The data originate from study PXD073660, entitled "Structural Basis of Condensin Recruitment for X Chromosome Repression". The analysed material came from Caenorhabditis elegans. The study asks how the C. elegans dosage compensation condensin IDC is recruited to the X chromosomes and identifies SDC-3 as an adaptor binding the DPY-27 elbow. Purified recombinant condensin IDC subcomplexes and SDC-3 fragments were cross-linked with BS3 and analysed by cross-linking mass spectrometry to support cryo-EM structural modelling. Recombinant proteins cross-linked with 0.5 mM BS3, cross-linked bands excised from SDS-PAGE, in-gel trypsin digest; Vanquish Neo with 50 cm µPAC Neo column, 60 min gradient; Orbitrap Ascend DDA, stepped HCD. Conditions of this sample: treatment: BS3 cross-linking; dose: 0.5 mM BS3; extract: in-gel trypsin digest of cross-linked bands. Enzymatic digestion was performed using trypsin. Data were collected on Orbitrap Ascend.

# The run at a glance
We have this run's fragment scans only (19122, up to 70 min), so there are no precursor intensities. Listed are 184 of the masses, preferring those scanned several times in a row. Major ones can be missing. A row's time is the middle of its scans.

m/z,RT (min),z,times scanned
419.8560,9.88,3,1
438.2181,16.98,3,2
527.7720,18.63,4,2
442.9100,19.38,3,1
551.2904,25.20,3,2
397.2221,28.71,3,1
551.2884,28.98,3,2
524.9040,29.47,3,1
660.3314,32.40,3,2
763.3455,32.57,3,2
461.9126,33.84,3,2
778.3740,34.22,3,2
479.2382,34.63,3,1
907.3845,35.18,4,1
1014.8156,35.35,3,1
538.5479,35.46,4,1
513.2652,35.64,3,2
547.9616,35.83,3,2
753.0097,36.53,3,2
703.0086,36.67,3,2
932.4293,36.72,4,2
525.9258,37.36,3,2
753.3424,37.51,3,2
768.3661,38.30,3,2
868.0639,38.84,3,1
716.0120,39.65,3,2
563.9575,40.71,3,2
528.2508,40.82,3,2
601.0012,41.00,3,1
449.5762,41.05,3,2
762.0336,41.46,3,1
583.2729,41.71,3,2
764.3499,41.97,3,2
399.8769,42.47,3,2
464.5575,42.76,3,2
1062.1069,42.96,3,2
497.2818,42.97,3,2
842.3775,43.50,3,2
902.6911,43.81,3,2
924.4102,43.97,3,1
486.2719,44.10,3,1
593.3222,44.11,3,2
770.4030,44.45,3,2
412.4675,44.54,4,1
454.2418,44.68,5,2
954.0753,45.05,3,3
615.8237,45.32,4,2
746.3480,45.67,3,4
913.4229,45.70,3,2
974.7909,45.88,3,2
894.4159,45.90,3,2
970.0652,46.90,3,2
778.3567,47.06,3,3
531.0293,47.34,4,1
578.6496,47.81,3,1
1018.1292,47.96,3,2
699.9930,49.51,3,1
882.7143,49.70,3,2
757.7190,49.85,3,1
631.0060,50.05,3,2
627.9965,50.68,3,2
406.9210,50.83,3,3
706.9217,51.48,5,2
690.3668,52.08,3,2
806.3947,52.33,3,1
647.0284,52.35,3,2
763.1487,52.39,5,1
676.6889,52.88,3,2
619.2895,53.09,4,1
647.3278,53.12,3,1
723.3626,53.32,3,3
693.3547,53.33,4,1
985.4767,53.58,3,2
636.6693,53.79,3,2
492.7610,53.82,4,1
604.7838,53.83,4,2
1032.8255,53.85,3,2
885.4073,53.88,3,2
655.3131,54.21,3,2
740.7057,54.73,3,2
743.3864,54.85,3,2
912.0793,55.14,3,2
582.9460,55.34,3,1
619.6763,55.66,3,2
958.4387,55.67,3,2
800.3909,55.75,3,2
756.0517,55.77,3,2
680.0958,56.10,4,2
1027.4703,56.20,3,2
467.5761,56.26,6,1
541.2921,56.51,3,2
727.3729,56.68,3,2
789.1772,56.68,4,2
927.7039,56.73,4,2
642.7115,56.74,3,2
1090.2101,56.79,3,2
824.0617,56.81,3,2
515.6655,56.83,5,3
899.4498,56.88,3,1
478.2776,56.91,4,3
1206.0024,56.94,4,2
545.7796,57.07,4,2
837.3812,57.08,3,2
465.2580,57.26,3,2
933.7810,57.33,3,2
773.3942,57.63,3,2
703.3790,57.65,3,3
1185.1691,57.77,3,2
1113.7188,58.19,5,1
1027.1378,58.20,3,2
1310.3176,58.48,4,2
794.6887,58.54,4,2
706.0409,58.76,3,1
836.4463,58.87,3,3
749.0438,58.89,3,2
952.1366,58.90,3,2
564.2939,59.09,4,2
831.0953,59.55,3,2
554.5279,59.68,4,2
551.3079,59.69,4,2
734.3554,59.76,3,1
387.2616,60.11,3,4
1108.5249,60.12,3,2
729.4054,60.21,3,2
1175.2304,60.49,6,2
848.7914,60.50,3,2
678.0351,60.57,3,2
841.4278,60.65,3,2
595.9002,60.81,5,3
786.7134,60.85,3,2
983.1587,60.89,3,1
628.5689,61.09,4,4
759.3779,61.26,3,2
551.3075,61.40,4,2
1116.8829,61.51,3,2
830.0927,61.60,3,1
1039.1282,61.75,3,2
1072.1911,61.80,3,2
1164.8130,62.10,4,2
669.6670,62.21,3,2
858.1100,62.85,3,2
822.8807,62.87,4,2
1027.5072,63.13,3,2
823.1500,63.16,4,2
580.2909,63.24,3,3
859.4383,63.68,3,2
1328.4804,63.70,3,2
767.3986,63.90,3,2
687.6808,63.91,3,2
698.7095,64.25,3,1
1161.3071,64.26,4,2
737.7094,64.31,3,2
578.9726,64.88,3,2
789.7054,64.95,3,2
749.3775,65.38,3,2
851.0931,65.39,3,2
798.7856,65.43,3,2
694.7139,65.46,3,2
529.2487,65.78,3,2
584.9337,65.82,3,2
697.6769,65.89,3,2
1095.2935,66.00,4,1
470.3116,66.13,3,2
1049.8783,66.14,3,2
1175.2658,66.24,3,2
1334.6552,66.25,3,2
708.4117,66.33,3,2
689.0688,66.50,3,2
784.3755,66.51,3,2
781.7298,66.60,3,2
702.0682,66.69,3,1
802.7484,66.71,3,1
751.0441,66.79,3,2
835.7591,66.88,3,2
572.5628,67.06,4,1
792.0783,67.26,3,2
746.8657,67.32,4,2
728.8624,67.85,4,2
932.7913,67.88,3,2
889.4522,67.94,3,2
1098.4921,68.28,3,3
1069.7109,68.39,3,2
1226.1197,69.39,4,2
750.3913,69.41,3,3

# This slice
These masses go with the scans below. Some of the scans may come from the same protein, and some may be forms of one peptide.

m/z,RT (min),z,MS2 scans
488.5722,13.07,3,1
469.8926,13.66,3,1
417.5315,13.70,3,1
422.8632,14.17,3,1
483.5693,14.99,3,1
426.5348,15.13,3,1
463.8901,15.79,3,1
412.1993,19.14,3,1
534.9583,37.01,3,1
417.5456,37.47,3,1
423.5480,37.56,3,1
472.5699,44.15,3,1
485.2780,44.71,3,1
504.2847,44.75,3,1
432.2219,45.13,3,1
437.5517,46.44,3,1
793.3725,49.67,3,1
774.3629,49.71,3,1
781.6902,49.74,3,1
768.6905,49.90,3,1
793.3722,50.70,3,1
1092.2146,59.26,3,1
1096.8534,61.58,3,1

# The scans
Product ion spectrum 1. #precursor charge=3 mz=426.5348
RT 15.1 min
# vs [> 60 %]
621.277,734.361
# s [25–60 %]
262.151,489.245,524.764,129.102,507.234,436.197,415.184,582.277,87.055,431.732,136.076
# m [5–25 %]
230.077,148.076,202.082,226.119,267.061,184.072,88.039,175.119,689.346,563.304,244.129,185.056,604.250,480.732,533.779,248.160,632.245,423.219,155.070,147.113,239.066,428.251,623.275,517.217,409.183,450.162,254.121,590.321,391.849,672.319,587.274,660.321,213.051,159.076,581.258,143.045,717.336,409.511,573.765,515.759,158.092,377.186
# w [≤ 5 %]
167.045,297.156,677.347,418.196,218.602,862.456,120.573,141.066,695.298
Proposed peptides: not identified

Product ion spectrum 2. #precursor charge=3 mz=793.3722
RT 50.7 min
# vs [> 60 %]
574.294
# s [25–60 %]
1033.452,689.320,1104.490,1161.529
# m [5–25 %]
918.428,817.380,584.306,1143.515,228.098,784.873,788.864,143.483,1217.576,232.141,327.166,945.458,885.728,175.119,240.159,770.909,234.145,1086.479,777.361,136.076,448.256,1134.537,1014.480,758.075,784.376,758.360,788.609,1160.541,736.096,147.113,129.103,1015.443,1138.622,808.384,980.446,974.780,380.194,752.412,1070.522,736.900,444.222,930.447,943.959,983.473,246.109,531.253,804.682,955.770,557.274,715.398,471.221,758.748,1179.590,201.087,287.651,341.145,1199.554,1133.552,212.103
Proposed peptides: {"[Carbamidomethyl]-STVGSILDDSELADTQDPSTNR": 0.65, "other": 0.35}
Protein: Condensin complex subunit capg-1 (capg-1, G5EFJ4), if the peptide is right
Annotated peaks:
  175.119 y1
  574.294 y5
  287.651 y5²⁺
  689.320 y6
  817.380 y7
  918.428 y8
  1033.452 y9
  1104.490 y10
  1217.576 y11
  246.109 b2
  715.398 b7
  945.458 b9
  1161.529 b11
  557.274 y5-NH3
  1015.443 y9-H2O
  1086.479 y10-H2O
  1199.554 y11-H2O
  980.446 y18-NH3²⁺
  228.098 b2-H2O
  327.166 b3-H2O
  471.221 b5-H2O
  584.306 b6-H2O
  1014.480 b10-H2O
  1143.515 b11-H2O
  341.145 internal QDP

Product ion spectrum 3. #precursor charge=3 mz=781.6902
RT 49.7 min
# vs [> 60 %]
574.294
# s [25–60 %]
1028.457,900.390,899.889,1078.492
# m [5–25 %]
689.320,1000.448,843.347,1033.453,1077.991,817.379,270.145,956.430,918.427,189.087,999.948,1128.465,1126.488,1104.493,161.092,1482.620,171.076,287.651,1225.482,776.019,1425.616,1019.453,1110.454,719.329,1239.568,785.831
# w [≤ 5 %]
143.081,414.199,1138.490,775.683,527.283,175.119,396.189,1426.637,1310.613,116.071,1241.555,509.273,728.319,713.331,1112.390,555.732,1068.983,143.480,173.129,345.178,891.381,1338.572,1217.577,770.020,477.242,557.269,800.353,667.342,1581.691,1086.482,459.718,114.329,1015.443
Proposed peptides: unknown

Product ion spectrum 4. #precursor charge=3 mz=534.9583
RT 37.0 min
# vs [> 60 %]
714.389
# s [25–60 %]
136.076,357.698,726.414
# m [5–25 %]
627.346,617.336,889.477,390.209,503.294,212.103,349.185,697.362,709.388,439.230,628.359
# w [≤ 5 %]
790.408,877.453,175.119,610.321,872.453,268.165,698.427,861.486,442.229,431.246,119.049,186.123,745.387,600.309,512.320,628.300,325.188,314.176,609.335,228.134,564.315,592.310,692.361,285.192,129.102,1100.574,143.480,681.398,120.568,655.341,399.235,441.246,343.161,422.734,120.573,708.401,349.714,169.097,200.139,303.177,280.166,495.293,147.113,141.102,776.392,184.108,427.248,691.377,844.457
Proposed peptides: {"[Carbamidomethyl]-VKNLDVYPNISQR": 0.40, "VK[Carbamidomethyl]NLDVYPNISQR": 0.30, "other": 0.30}
Protein: Condensin complex subunit capg-1 (capg-1, G5EFJ4), if the peptide is right
Annotated peaks, taking the likeliest candidate:
  175.119 y1
  303.177 y2
  390.209 y3
  503.294 y4
  617.336 y5
  714.389 y6
  357.698 y6²⁺
  877.453 y7
  439.230 y7²⁺
  285.192 b2
  399.235 b3
  512.320 b4
  627.346 b5
  314.176 b5²⁺
  726.414 b6
  889.477 b7
  1100.574 b9
  600.309 y5-NH3
  697.362 y6-NH3
  349.185 y6-NH3²⁺
  268.165 b2-NH3
  495.293 b4-NH3
  609.335 b5-H2O
  610.321 b5-NH3
  708.401 b6-H2O
  709.388 b6-NH3
  872.453 b7-NH3
  129.102 a1
  861.486 a7
  184.108 internal PN-CO
  200.139 internal NL-CO
  212.103 internal PN
  228.134 internal NL
  325.188 internal PNI
  343.161 internal NLD
  442.229 internal NLDV
  136.076 Imm-Y

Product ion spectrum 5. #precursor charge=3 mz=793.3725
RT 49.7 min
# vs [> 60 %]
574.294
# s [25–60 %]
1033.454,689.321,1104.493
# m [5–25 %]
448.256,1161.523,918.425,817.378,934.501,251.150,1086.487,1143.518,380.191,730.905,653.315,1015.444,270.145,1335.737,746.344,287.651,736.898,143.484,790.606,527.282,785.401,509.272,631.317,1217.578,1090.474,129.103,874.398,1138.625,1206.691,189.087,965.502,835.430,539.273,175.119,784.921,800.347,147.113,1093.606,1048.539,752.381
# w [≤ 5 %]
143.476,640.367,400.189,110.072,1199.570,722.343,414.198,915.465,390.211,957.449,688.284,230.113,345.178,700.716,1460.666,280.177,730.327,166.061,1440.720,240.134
Proposed peptides: {"STVGSILDDSE[Carbamidomethyl]LADTQDPSTNR": 0.45, "STVGSILD[Carbamidomethyl]DSELADTQDPSTNR": 0.15, "STVGSILDD[Carbamidomethyl]SELADTQDPSTNR": 0.15, "other": 0.25}
Protein: Condensin complex subunit capg-1 (capg-1, G5EFJ4), if the peptide is right
Annotated peaks, taking the likeliest candidate:
  175.119 y1
  390.211 y3
  574.294 y5
  287.651 y5²⁺
  689.321 y6
  817.378 y7
  918.425 y8
  1033.454 y9
  1104.493 y10
  1217.578 y11
  189.087 b2
  345.178 b4
  1161.523 b11
  1460.666 b14
  800.347 y7-NH3
  400.189 y7-H2O²⁺
  1015.444 y9-H2O
  1086.487 y10-H2O
  1199.570 y11-H2O
  270.145 b3-H2O
  414.198 b5-H2O
  527.282 b6-H2O
  640.367 b7-H2O
  957.449 b10-H2O
  1143.518 b11-H2O
  230.113 internal TQ

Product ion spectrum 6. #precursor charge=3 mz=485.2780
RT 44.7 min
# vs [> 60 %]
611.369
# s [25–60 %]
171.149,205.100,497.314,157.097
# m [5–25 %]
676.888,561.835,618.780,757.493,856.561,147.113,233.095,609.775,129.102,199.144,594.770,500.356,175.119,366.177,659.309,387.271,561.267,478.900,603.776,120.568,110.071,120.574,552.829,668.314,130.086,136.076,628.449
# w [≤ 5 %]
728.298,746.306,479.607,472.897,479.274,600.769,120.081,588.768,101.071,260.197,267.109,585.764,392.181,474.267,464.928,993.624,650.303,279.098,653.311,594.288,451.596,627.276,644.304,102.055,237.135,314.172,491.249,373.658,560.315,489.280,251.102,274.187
Proposed peptides: {"TMVEHVEKILVR": 0.99}
Protein: Condensin complex subunit capg-1 (capg-1, G5EFJ4)
Annotated peaks:
  175.119 y1
  274.187 y2
  387.271 y3
  500.356 y4
  628.449 y5
  757.493 y6
  856.561 y7
  993.624 y8
  497.314 y8²⁺
  561.835 y9²⁺
  611.369 y10²⁺
  676.888 y11²⁺
  451.596 y11³⁺
  233.095 b2
  552.829 y9-H2O²⁺
  205.100 a2
  479.274 precursor-H2O³⁺
  479.607 precursor-NH3³⁺
  237.135 internal HV
  267.109 internal EH
  366.177 internal VEH
  102.055 Imm-E
  110.071 Imm-H

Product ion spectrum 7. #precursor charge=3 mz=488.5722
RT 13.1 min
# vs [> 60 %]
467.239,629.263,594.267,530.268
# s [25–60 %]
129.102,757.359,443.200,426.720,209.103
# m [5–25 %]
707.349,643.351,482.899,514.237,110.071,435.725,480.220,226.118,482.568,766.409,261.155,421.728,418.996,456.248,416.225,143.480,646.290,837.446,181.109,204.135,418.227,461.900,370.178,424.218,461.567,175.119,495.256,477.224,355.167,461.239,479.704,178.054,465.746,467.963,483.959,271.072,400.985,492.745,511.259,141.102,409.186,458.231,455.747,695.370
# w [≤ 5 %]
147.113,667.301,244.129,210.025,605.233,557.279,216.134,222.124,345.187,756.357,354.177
Proposed peptides: {"[Carbamidomethyl]-RNDADKINAM[Oxidation]SR": 0.50, "RND[Carbamidomethyl]ADKINAM[Oxidation]SR": 0.20, "other": 0.30}
Protein: Condensin complex subunit capg-1 (capg-1, G5EFJ4), if the peptide is right
Annotated peaks, taking the likeliest candidate:
  175.119 y1
  409.186 y3
  480.220 y4
  594.267 y5
  707.349 y6
  354.177 y6²⁺
  418.227 y7²⁺
  511.259 y9²⁺
  443.200 b3
  514.237 b4
  629.263 b5
  757.359 b6
  435.725 b7²⁺
  492.745 b8²⁺
  345.187 y3-CH4SO
  416.225 y4-CH4SO
  530.268 y5-CH4SO
  643.351 y6-CH4SO
  370.178 b6-H2O²⁺
  426.720 b7-H2O²⁺
  467.239 precursor-CH4SO³⁺
  482.568 precursor-H2O³⁺
  482.899 precursor-NH3³⁺
  216.134 internal DK-CO
  244.129 internal DK

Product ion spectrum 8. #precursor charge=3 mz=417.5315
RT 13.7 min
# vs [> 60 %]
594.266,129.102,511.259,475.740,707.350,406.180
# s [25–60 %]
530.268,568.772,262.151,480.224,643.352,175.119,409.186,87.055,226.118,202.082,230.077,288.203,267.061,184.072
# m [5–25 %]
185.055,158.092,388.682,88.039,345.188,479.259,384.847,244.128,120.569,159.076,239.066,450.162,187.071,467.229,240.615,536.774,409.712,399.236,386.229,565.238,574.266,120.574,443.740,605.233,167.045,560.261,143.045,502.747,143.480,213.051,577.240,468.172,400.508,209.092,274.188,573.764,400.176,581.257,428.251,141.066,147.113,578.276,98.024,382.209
Proposed peptides: {"NDADKINAM[Oxidation]SR": 0.99}
Protein: Condensin complex subunit capg-1 (capg-1, G5EFJ4)
Annotated peaks:
  175.119 y1
  262.151 y2
  409.186 y3
  480.224 y4
  240.615 y4²⁺
  594.266 y5
  707.350 y6
  475.740 y8²⁺
  511.259 y9²⁺
  568.772 y10²⁺
  230.077 b2
  158.092 y1-NH3
  345.188 y3-CH4SO
  530.268 y5-CH4SO
  577.240 y5-NH3
  643.352 y6-CH4SO
  409.712 y7-NH3²⁺
  443.740 y8-CH4SO²⁺
  467.229 y8-NH3²⁺
  479.259 y9-CH4SO²⁺
  502.747 y9-NH3²⁺
  536.774 y10-CH4SO²⁺
  560.261 y10-NH3²⁺
  213.051 b2-NH3
  87.055 a1
  202.082 a2
  159.076 internal DA-CO
  187.071 internal DA
  244.128 internal DK
  428.251 internal ADKI
  88.039 Imm-D

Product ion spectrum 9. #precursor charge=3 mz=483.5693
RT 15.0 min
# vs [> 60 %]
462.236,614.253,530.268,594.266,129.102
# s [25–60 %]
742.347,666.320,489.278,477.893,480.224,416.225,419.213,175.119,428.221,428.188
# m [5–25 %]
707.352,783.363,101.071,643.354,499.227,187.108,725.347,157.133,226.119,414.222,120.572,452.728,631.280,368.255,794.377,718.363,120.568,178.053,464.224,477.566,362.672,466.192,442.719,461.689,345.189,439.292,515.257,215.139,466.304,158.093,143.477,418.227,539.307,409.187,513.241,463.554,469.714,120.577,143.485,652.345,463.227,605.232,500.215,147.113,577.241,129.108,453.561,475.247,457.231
Relative to scan 8, this peptide measures about 198.11 Da heavier. The peaks in common include that scan's y1, y3, y4, y5 and y6. Shifted by that mass: that scan's b2 to 428.188 (b3 here).
Proposed peptides: {"[Acetyl]-RNDADKINAM[Oxidation]SR": 0.80, "other": 0.20}
Protein: Condensin complex subunit capg-1 (capg-1, G5EFJ4), if the peptide is right
Annotated peaks:
  175.119 y1
  409.187 y3
  480.224 y4
  594.266 y5
  707.352 y6
  418.227 y7²⁺
  428.188 b3
  499.227 b4
  614.253 b5
  742.347 b6
  428.221 b7²⁺
  158.093 y1-NH3
  345.189 y3-CH4SO
  416.225 y4-CH4SO
  530.268 y5-CH4SO
  577.241 y5-NH3
  643.354 y6-CH4SO
  362.672 b6-H2O²⁺
  419.213 b7-H2O²⁺
  462.236 precursor-CH4SO³⁺
  477.566 precursor-H2O³⁺
  477.893 precursor-NH3³⁺

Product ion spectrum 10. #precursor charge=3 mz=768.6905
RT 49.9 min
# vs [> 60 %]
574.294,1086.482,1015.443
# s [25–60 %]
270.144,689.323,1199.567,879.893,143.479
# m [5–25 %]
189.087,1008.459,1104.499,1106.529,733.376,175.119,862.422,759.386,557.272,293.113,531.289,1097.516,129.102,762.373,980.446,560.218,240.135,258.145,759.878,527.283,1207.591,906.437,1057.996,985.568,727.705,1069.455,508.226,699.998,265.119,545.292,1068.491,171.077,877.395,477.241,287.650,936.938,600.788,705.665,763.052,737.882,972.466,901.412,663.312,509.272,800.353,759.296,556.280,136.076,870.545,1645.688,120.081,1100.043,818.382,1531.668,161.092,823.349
Proposed peptides: {"STVGSILDDSELADTQ[Ammonia-loss]DPSTNR": 0.65, "other": 0.35}
Protein: Condensin complex subunit capg-1 (capg-1, G5EFJ4), if the peptide is right
Annotated peaks:
  175.119 y1
  477.241 y4
  574.294 y5
  287.650 y5²⁺
  689.323 y6
  800.353 y7
  901.412 y8
  600.788 y11²⁺
  1531.668 y14
  936.938 y17²⁺
  980.446 y18²⁺
  189.087 b2
  545.292 b6
  1104.499 b11
  556.280 y5-H2O
  557.272 y5-NH3
  1069.455 y10-H2O
  171.077 b2-H2O
  270.144 b3-H2O
  527.283 b6-H2O
  1086.482 b11-H2O
  1199.567 b12-H2O
  161.092 a2
  240.135 internal TVG-H2O
  258.145 internal TVG

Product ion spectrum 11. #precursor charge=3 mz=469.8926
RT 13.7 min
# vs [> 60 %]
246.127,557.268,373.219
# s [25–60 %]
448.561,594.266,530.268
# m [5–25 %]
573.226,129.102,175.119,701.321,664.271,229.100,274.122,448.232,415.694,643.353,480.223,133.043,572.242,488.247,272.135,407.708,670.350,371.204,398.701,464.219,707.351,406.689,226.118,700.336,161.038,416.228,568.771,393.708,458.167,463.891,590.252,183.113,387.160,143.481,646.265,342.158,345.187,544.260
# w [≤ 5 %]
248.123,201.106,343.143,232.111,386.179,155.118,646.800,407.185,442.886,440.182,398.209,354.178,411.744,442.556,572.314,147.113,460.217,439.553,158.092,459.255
Compared with scan 8, the neutral mass is about 157.08 Da heavier. The peaks in common include that scan's y1, y4, y5, y6 and y10²⁺. Shifted by that mass: scan 8's b2 to 387.160 (b3 here).
Proposed peptides: {"RN[Deamidated]DADKINAM[Oxidation]SR": 0.90}
Protein: Condensin complex subunit capg-1 (capg-1, G5EFJ4)
Annotated peaks:
  175.119 y1
  480.223 y4
  594.266 y5
  707.351 y6
  354.178 y6²⁺
  568.771 y10²⁺
  272.135 b2
  387.160 b3
  573.226 b5
  701.321 b6
  407.708 b7²⁺
  158.092 y1-NH3
  345.187 y3-CH4SO
  416.228 y4-CH4SO
  530.268 y5-CH4SO
  643.353 y6-CH4SO
  342.158 b6-H2O²⁺
  398.701 b7-H2O²⁺
  448.561 precursor-CH4SO³⁺
  463.891 precursor-H2O³⁺
  464.219 precursor-NH3³⁺

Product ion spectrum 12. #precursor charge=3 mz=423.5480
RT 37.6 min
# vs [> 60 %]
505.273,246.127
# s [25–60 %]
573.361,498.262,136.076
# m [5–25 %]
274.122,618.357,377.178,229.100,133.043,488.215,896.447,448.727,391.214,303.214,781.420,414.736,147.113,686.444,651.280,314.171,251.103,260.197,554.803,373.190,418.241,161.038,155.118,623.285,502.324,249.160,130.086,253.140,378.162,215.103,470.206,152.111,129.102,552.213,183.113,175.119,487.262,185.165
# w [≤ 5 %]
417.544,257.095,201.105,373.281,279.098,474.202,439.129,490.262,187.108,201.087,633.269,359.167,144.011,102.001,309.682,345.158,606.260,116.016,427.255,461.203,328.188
Proposed peptides: {"C[Carbamidomethyl]LVDYISDRK": 0.99}
Protein: Condensin complex subunit capg-1 (capg-1, G5EFJ4)
Annotated peaks:
  147.113 y1
  303.214 y2
  152.111 y2²⁺
  418.241 y3
  505.273 y4
  253.140 y4²⁺
  618.357 y5
  309.682 y5²⁺
  781.420 y6
  391.214 y6²⁺
  896.447 y7
  448.727 y7²⁺
  498.262 y8²⁺
  554.803 y9²⁺
  274.122 b2
  373.190 b3
  488.215 b4
  651.280 b5
  129.102 y1-H2O
  130.086 y1-NH3
  487.262 y4-H2O
  470.206 b4-H2O
  633.269 b5-H2O
  133.043 a1
  246.127 a2
  623.285 a5
  417.544 precursor-H2O³⁺
  187.108 internal VD-CO
  215.103 internal VD
  251.103 internal DY-CO
  279.098 internal DY
  328.188 internal LVD
  359.167 internal SDR
  136.076 Imm-Y

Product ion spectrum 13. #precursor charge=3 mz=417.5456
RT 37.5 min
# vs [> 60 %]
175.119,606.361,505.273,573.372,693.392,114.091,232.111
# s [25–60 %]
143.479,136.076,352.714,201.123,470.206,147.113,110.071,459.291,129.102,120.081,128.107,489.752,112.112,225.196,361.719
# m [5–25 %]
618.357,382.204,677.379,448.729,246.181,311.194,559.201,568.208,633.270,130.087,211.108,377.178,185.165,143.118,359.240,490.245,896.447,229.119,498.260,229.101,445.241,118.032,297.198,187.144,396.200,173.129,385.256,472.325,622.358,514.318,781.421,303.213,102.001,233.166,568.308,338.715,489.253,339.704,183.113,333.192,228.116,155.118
Proposed peptides: no reliable match

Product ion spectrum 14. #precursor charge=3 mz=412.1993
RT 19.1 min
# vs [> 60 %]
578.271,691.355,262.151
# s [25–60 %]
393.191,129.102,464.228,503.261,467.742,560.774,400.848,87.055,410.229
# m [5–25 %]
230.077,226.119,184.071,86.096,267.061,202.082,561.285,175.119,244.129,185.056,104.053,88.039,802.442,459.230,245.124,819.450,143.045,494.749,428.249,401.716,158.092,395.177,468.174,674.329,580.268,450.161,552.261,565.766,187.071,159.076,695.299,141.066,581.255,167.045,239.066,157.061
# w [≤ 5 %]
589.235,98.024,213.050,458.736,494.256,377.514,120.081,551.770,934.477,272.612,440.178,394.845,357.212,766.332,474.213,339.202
Compared with scan 8, this peptide measures about 16.00 Da lighter. Recurring here: that scan's b2, y1 and y2. Shifted by that mass, divided by the ion's charge: scan 8's y3 to 393.191, y4 to 464.228, y5 to 578.271, y6 to 691.355, y8²⁺ to 467.742.
Proposed peptides: {"NDADKINAMSR": 0.99}
Protein: Condensin complex subunit capg-1 (capg-1, G5EFJ4)
Annotated peaks:
  175.119 y1
  262.151 y2
  393.191 y3
  464.228 y4
  578.271 y5
  691.355 y6
  819.450 y7
  410.229 y7²⁺
  934.477 y8
  467.742 y8²⁺
  503.261 y9²⁺
  560.774 y10²⁺
  230.077 b2
  158.092 y1-NH3
  245.124 y2-NH3
  674.329 y6-NH3
  401.716 y7-NH3²⁺
  458.736 y8-H2O²⁺
  459.230 y8-NH3²⁺
  494.256 y9-H2O²⁺
  494.749 y9-NH3²⁺
  551.770 y10-H2O²⁺
  552.261 y10-NH3²⁺
  213.050 b2-NH3
  87.055 a1
  202.082 a2
  159.076 internal DA-CO
  187.071 internal DA
  244.129 internal DK
  357.212 internal DKI
  428.249 internal ADKI
  86.096 Imm-L/I
  88.039 Imm-D
  104.053 Imm-M

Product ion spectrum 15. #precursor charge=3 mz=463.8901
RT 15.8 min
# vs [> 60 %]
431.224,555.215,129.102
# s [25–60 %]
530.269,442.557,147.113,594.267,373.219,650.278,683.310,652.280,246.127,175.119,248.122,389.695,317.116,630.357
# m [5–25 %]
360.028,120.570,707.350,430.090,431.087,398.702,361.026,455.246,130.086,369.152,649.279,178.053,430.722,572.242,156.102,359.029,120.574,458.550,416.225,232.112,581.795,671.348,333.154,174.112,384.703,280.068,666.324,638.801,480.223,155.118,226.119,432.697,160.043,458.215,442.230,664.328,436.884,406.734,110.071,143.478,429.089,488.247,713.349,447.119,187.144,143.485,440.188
Compared with scan 11, the neutral mass is about 18.01 Da lighter. The peaks in common include that scan's y1, y4, y5 and y6. Shifted by that mass, divided by the ion's charge: scan 11's b3 to 369.152, b5 to 555.215, b6 to 683.310, b7²⁺ to 398.702.
Proposed peptides: {"RN[Ammonia-loss]DADKINAM[Oxidation]SR": 0.70, "other": 0.30}
Protein: Condensin complex subunit capg-1 (capg-1, G5EFJ4), if the peptide is right
Annotated peaks:
  175.119 y1
  480.223 y4
  594.267 y5
  707.350 y6
  369.152 b3
  440.188 b4
  555.215 b5
  683.310 b6
  398.702 b7²⁺
  416.225 y4-CH4SO
  530.269 y5-CH4SO
  333.154 b6-H2O²⁺
  389.695 b7-H2O²⁺
  442.557 precursor-CH4SO³⁺
  458.215 precursor-NH3³⁺
  458.550 precursor-NH3³⁺ M+1

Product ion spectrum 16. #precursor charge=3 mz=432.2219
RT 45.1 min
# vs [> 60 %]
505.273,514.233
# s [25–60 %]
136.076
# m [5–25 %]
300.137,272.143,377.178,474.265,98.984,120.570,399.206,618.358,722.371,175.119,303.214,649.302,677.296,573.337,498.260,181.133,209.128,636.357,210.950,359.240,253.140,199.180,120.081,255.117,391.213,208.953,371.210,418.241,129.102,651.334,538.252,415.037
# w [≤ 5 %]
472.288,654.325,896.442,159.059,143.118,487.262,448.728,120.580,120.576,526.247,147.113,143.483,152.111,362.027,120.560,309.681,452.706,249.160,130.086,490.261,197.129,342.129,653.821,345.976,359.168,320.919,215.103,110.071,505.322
Against scan 12, this peptide measures about 26.02 Da heavier. Shared peaks include that scan's y4, y4²⁺, y5, y5²⁺, y6²⁺, y7, y7²⁺ and y8²⁺. Moved by the same mass: scan 12's b2 to 300.137, b3 to 399.206, b4 to 514.233, b5 to 677.296.
Proposed peptides: {"[Delta:H(2)C(2)]-C[Carbamidomethyl]LVDYISDRK": 0.90}
Protein: Condensin complex subunit capg-1 (capg-1, G5EFJ4)
Annotated peaks:
  147.113 y1
  303.214 y2
  152.111 y2²⁺
  418.241 y3
  505.273 y4
  253.140 y4²⁺
  618.358 y5
  309.681 y5²⁺
  391.213 y6²⁺
  896.442 y7
  448.728 y7²⁺
  498.260 y8²⁺
  300.137 b2
  399.206 b3
  514.233 b4
  677.296 b5
  129.102 y1-H2O
  130.086 y1-NH3
  487.262 y4-H2O
  159.059 a1
  272.143 a2
  371.210 a3
  649.302 a5
  215.103 internal VD
  359.168 internal SDR
  136.076 Imm-Y

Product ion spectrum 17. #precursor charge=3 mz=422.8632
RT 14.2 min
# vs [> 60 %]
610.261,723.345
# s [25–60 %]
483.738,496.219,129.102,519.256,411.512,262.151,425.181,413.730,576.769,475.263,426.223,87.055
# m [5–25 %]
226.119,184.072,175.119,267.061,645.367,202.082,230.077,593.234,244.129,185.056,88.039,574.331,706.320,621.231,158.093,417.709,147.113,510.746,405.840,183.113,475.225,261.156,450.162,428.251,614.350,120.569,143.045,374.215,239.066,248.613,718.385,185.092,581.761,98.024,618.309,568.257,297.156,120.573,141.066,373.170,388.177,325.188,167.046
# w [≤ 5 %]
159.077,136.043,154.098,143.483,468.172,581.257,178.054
Against scan 14, this peptide measures about 31.99 Da heavier. Shared peaks include that scan's b2, y1 and y2. Shifted by that mass, divided by the ion's charge: scan 14's y3 to 425.181, y4 to 496.219, y5 to 610.261, y6 to 723.345, y7²⁺ to 426.223.
Proposed peptides: {"NDADKINAM[Dioxidation]SR": 0.90}
Protein: Condensin complex subunit capg-1 (capg-1, G5EFJ4)
Annotated peaks:
  175.119 y1
  262.151 y2
  425.181 y3
  496.219 y4
  248.613 y4²⁺
  610.261 y5
  723.345 y6
  426.223 y7²⁺
  483.738 y8²⁺
  519.256 y9²⁺
  576.769 y10²⁺
  230.077 b2
  158.093 y1-NH3
  593.234 y5-NH3
  706.320 y6-NH3
  417.709 y7-NH3²⁺
  475.225 y8-NH3²⁺
  510.746 y9-NH3²⁺
  568.257 y10-NH3²⁺
  87.055 a1
  202.082 a2
  244.129 internal DK
  428.251 internal ADKI
  88.039 Imm-D

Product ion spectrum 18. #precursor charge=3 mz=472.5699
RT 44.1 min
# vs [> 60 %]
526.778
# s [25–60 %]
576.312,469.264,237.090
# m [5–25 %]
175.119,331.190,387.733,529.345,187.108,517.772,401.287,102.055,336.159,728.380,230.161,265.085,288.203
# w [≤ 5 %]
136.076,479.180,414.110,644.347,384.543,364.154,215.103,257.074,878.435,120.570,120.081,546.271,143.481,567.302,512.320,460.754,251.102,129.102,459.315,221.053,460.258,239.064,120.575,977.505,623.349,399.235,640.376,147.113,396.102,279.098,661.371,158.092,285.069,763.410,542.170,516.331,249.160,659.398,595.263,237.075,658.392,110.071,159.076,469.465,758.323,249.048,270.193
Proposed peptides: {"C[Trioxidation]LVDYISDRKR": 0.85, "other": 0.15}
Protein: Condensin complex subunit capg-1 (capg-1, G5EFJ4)
Annotated peaks:
  175.119 y1
  459.315 y3
  230.161 y3²⁺
  661.371 y5
  331.190 y5²⁺
  387.733 y6²⁺
  469.264 y7²⁺
  526.778 y8²⁺
  576.312 y9²⁺
  384.543 y9³⁺
  265.085 b2
  364.154 b3
  479.180 b4
  158.092 y1-NH3
  644.347 y5-NH3
  460.258 y7-H2O²⁺
  460.754 y7-NH3²⁺
  517.772 y8-H2O²⁺
  567.302 y9-H2O²⁺
  237.090 a2
  336.159 a3
  187.108 internal VD-CO
  215.103 internal VD
  251.102 internal DY-CO
  279.098 internal DY
  136.076 Imm-Y

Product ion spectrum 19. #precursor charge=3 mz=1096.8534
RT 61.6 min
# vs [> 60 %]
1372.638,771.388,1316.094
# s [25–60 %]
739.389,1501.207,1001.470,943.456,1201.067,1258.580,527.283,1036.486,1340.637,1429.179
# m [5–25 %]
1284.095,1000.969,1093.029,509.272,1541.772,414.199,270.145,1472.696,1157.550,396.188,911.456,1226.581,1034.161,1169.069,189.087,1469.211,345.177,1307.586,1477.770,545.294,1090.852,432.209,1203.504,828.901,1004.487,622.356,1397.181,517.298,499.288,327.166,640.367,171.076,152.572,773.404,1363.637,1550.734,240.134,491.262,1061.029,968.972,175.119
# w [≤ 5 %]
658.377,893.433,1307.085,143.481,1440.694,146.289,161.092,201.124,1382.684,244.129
Proposed peptides: {"STVGSILDDSELADTQDPSTNRAM[Oxidation]IFFWR": 0.98}
Protein: Condensin complex subunit capg-1 (capg-1, G5EFJ4)
Annotated peaks:
  175.119 y1
  1541.772 y12
  771.388 y12²⁺
  828.901 y13²⁺
  943.456 y15²⁺
  1000.969 y16²⁺
  1036.486 y17²⁺
  1093.029 y18²⁺
  1157.550 y19²⁺
  1201.067 y20²⁺
  1258.580 y21²⁺
  1316.094 y22²⁺
  1372.638 y23²⁺
  1429.179 y24²⁺
  1472.696 y25²⁺
  1501.207 y26²⁺
  1550.734 y27²⁺
  1034.161 y27³⁺
  189.087 b2
  345.177 b4
  432.209 b5
  545.294 b6
  658.377 b7
  773.404 b8
  1477.770 y12-CH4SO
  739.389 y12-CH4SO²⁺
  911.456 y15-CH4SO²⁺
  968.972 y16-CH4SO²⁺
  1004.487 y17-CH4SO²⁺
  1061.029 y18-CH4SO²⁺
  1169.069 y20-CH4SO²⁺
  1226.581 y21-CH4SO²⁺
  1284.095 y22-CH4SO²⁺
  1307.085 y22-H2O²⁺
  1307.586 y22-NH3²⁺
  1340.637 y23-CH4SO²⁺
  1363.637 y23-H2O²⁺
  1397.181 y24-CH4SO²⁺
  1440.694 y25-CH4SO²⁺
  1469.211 y26-CH4SO²⁺
  171.076 b2-H2O
  270.145 b3-H2O
  327.166 b4-H2O
  414.199 b5-H2O
  527.283 b6-H2O
  640.367 b7-H2O
  161.092 a2
  517.298 a6
  1090.852 precursor-H2O³⁺
  201.124 internal TV
  244.129 internal VGS
  1001.470 y16²⁺ M+1

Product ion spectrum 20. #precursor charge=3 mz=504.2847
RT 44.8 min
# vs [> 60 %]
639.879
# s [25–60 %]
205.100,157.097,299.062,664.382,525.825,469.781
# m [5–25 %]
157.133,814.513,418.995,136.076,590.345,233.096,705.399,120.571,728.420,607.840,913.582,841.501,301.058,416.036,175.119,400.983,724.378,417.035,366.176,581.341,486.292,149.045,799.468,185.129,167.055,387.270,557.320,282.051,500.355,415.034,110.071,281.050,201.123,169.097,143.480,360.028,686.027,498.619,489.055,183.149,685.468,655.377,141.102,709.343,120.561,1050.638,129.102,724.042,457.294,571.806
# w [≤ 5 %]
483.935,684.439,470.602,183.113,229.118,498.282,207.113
Compared with scan 6, this peptide measures about 57.02 Da heavier. The peaks in common include that scan's b2, y1, y3 and y4. Moved by the same mass, divided by the ion's charge: that scan's y5 to 685.468, y6 to 814.513, y7 to 913.582, y8 to 1050.638, y8²⁺ to 525.825.
Proposed peptides: {"TMVEHVEK[Carbamidomethyl]ILVR": 0.85, "other": 0.15}
Protein: Condensin complex subunit capg-1 (capg-1, G5EFJ4)
Annotated peaks:
  175.119 y1
  387.270 y3
  500.355 y4
  685.468 y5
  814.513 y6
  913.582 y7
  457.294 y7²⁺
  1050.638 y8
  525.825 y8²⁺
  590.345 y9²⁺
  639.879 y10²⁺
  705.399 y11²⁺
  470.602 y11³⁺
  233.096 b2
  581.341 y9-H2O²⁺
  205.100 a2
  498.282 precursor-H2O³⁺
  366.176 internal VEH
  110.071 Imm-H
  498.619 precursor-H2O³⁺ M+1

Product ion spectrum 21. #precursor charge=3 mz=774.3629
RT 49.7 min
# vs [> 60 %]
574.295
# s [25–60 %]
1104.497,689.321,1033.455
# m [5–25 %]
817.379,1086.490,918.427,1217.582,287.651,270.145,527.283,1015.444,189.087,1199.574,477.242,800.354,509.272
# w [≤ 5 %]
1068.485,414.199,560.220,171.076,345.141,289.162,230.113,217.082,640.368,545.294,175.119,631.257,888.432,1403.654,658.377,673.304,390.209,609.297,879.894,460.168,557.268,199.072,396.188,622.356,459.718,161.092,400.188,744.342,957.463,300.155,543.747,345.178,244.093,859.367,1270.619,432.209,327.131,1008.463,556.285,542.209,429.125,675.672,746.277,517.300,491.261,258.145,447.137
Compared with scan 19, this peptide measures about 967.47 Da lighter. Recurring here: scan 19's b2, b4, b5, b6, b7 and y1. Shifted by that mass, divided by the ion's charge: scan 19's y12 to 574.295 (y5 here), y12²⁺ to 287.651 (y5²⁺ here), y15²⁺ to 459.718 (y8²⁺ here), y18²⁺ to 609.297 (y11²⁺ here).
Proposed peptides: {"STVGSILDDSELADTQDPSTNR": 0.99}
Protein: Condensin complex subunit capg-1 (capg-1, G5EFJ4)
Annotated peaks:
  175.119 y1
  289.162 y2
  390.209 y3
  477.242 y4
  574.295 y5
  287.651 y5²⁺
  689.321 y6
  817.379 y7
  918.427 y8
  459.718 y8²⁺
  1033.455 y9
  609.297 y11²⁺
  189.087 b2
  345.178 b4
  432.209 b5
  545.294 b6
  658.377 b7
  888.432 b9
  1104.497 b11
  1217.582 b12
  1403.654 b14
  556.285 y5-H2O
  557.268 y5-NH3
  800.354 y7-NH3
  400.188 y7-H2O²⁺
  1015.444 y9-H2O
  543.747 y10-H2O²⁺
  879.894 y16-H2O²⁺
  1008.463 y19-H2O²⁺
  171.076 b2-H2O
  270.145 b3-H2O
  414.199 b5-H2O
  527.283 b6-H2O
  640.368 b7-H2O
  1086.490 b11-H2O
  1199.574 b12-H2O
  1270.619 b13-H2O
  161.092 a2
  517.300 a6
  199.072 internal SE-H2O
  217.082 internal SE
  230.113 internal TQ
  244.093 internal QD
  258.145 internal TVG
  300.155 internal LAD
  327.131 internal DTQ-H2O
  345.141 internal DTQ
  447.137 internal DDSE
  460.168 internal DTQD

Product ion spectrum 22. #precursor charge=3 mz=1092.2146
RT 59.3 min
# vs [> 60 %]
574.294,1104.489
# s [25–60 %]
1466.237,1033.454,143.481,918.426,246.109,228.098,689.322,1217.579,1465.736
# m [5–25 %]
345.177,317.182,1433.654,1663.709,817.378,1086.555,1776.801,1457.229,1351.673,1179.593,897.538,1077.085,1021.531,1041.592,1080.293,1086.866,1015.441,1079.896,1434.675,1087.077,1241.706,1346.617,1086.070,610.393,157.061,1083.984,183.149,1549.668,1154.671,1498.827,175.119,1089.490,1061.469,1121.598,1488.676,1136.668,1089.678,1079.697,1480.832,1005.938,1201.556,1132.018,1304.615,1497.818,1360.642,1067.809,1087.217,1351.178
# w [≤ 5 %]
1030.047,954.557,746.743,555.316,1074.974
Relative to scan 21, the neutral mass is about 953.56 Da heavier. Shared peaks include scan 21's y1, y5, y6, y7, y8 and y9. Shifted by that mass: that scan's b6 to 1498.827 (b15 here).
Proposed peptides: {"SSAVPIITK[Carbamidomethyl]STVGSILDDSELADTQDPSTNR": 0.70, "other": 0.30}
Protein: Condensin complex subunit capg-1 (capg-1, G5EFJ4), if the peptide is right
Annotated peaks:
  175.119 y1
  574.294 y5
  689.322 y6
  817.378 y7
  918.426 y8
  1033.454 y9
  1104.489 y10
  1217.579 y11
  1346.617 y12
  1433.654 y13
  1663.709 y15
  1776.801 y16
  1360.642 y25²⁺
  1465.736 y27²⁺
  246.109 b3
  345.177 b4
  555.316 b6
  954.557 b9
  1041.592 b10
  1241.706 b12
  1498.827 b15
  1086.070 b21²⁺
  1121.598 b22²⁺
  1351.178 b26²⁺
  1015.441 y9-H2O
  1351.673 y25-H2O²⁺
  1457.229 y27-NH3²⁺
  157.061 b2-H2O
  228.098 b3-H2O
  1480.832 b15-H2O
  1077.085 b21-H2O²⁺
  317.182 a4
  1086.555 precursor-NH3³⁺
  610.393 internal PIITK[Carbamidomethyl]
  1466.237 y27²⁺ M+1

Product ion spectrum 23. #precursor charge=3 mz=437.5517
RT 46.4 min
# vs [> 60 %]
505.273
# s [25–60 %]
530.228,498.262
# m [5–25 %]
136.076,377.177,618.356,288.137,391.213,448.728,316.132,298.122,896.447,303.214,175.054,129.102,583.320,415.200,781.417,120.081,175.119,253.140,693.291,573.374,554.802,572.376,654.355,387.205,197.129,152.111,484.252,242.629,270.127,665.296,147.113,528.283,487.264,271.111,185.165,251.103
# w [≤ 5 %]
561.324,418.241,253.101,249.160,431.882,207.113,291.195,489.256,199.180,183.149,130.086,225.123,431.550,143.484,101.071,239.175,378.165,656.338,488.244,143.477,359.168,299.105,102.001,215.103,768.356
Compared with scan 12, the neutral mass is about 42.01 Da heavier. The peaks in common include that scan's y4²⁺, y5, y6, y6²⁺, y7, y7²⁺, y8²⁺ and y9²⁺. Moved by the same mass: scan 12's b2 to 316.132, b3 to 415.200, b4 to 530.228, b5 to 693.291.
Proposed peptides: {"[Acetyl]-C[Carbamidomethyl]LVDYISDRK": 0.90}
Protein: Condensin complex subunit capg-1 (capg-1, G5EFJ4)
Annotated peaks:
  147.113 y1
  303.214 y2
  152.111 y2²⁺
  418.241 y3
  505.273 y4
  253.140 y4²⁺
  618.356 y5
  781.417 y6
  391.213 y6²⁺
  896.447 y7
  448.728 y7²⁺
  498.262 y8²⁺
  554.802 y9²⁺
  316.132 b2
  415.200 b3
  530.228 b4
  693.291 b5
  129.102 y1-H2O
  130.086 y1-NH3
  487.264 y4-H2O
  488.244 y4-NH3
  489.256 y8-H2O²⁺
  298.122 b2-H2O
  175.054 a1
  288.137 a2
  387.205 a3
  665.296 a5
  431.550 precursor-H2O³⁺
  215.103 internal VD
  359.168 internal SDR
  378.165 internal VDY
  136.076 Imm-Y
  431.882 precursor-H2O³⁺ M+1

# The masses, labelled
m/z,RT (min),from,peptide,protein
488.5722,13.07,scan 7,[Carbamidomethyl]-RNDADKINAM[Oxidation]SR (uncertain),"capg-1, if the peptide is right"
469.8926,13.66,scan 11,RN[Deamidated]DADKINAM[Oxidation]SR,capg-1
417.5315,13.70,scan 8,NDADKINAM[Oxidation]SR,capg-1
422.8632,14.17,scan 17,NDADKINAM[Dioxidation]SR,capg-1
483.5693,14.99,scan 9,[Acetyl]-RNDADKINAM[Oxidation]SR (uncertain),"capg-1, if the peptide is right"
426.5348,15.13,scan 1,unlabelled,-
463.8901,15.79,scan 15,RN[Ammonia-loss]DADKINAM[Oxidation]SR (uncertain),"capg-1, if the peptide is right"
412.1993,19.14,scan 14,NDADKINAMSR,capg-1
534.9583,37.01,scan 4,[Carbamidomethyl]-VKNLDVYPNISQR (only a guess),"capg-1, if the peptide is right"
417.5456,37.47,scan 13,unlabelled,-
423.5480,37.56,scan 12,C[Carbamidomethyl]LVDYISDRK,capg-1
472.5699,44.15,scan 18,C[Trioxidation]LVDYISDRKR,capg-1
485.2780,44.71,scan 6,TMVEHVEKILVR,capg-1
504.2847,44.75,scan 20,TMVEHVEK[Carbamidomethyl]ILVR,capg-1
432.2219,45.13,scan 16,[Delta:H(2)C(2)]-C[Carbamidomethyl]LVDYISDRK,capg-1
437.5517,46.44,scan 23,[Acetyl]-C[Carbamidomethyl]LVDYISDRK,capg-1
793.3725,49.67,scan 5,STVGSILDDSE[Carbamidomethyl]LADTQDPSTNR (only a guess),"capg-1, if the peptide is right"
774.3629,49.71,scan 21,STVGSILDDSELADTQDPSTNR,capg-1
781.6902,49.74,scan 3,unlabelled,-
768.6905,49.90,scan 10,STVGSILDDSELADTQ[Ammonia-loss]DPSTNR (uncertain),"capg-1, if the peptide is right"
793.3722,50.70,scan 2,[Carbamidomethyl]-STVGSILDDSELADTQDPSTNR (uncertain),"capg-1, if the peptide is right"
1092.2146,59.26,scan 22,SSAVPIITK[Carbamidomethyl]STVGSILDDSELADTQDPSTNR (uncertain),"capg-1, if the peptide is right"
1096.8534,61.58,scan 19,STVGSILDDSELADTQDPSTNRAM[Oxidation]IFFWR,capg-1

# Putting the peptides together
- Scans 6, 8, 11, 12, 14, 16, 17, 18, 19, 20, 21 and 23: 7 peptides of Condensin complex subunit capg-1 (capg-1, G5EFJ4). These scans cover residues 479-529 and 536-547 of its 1153 residues. Scans 2, 4, 5, 7, 9, 10, 15 and 22 may belong here too.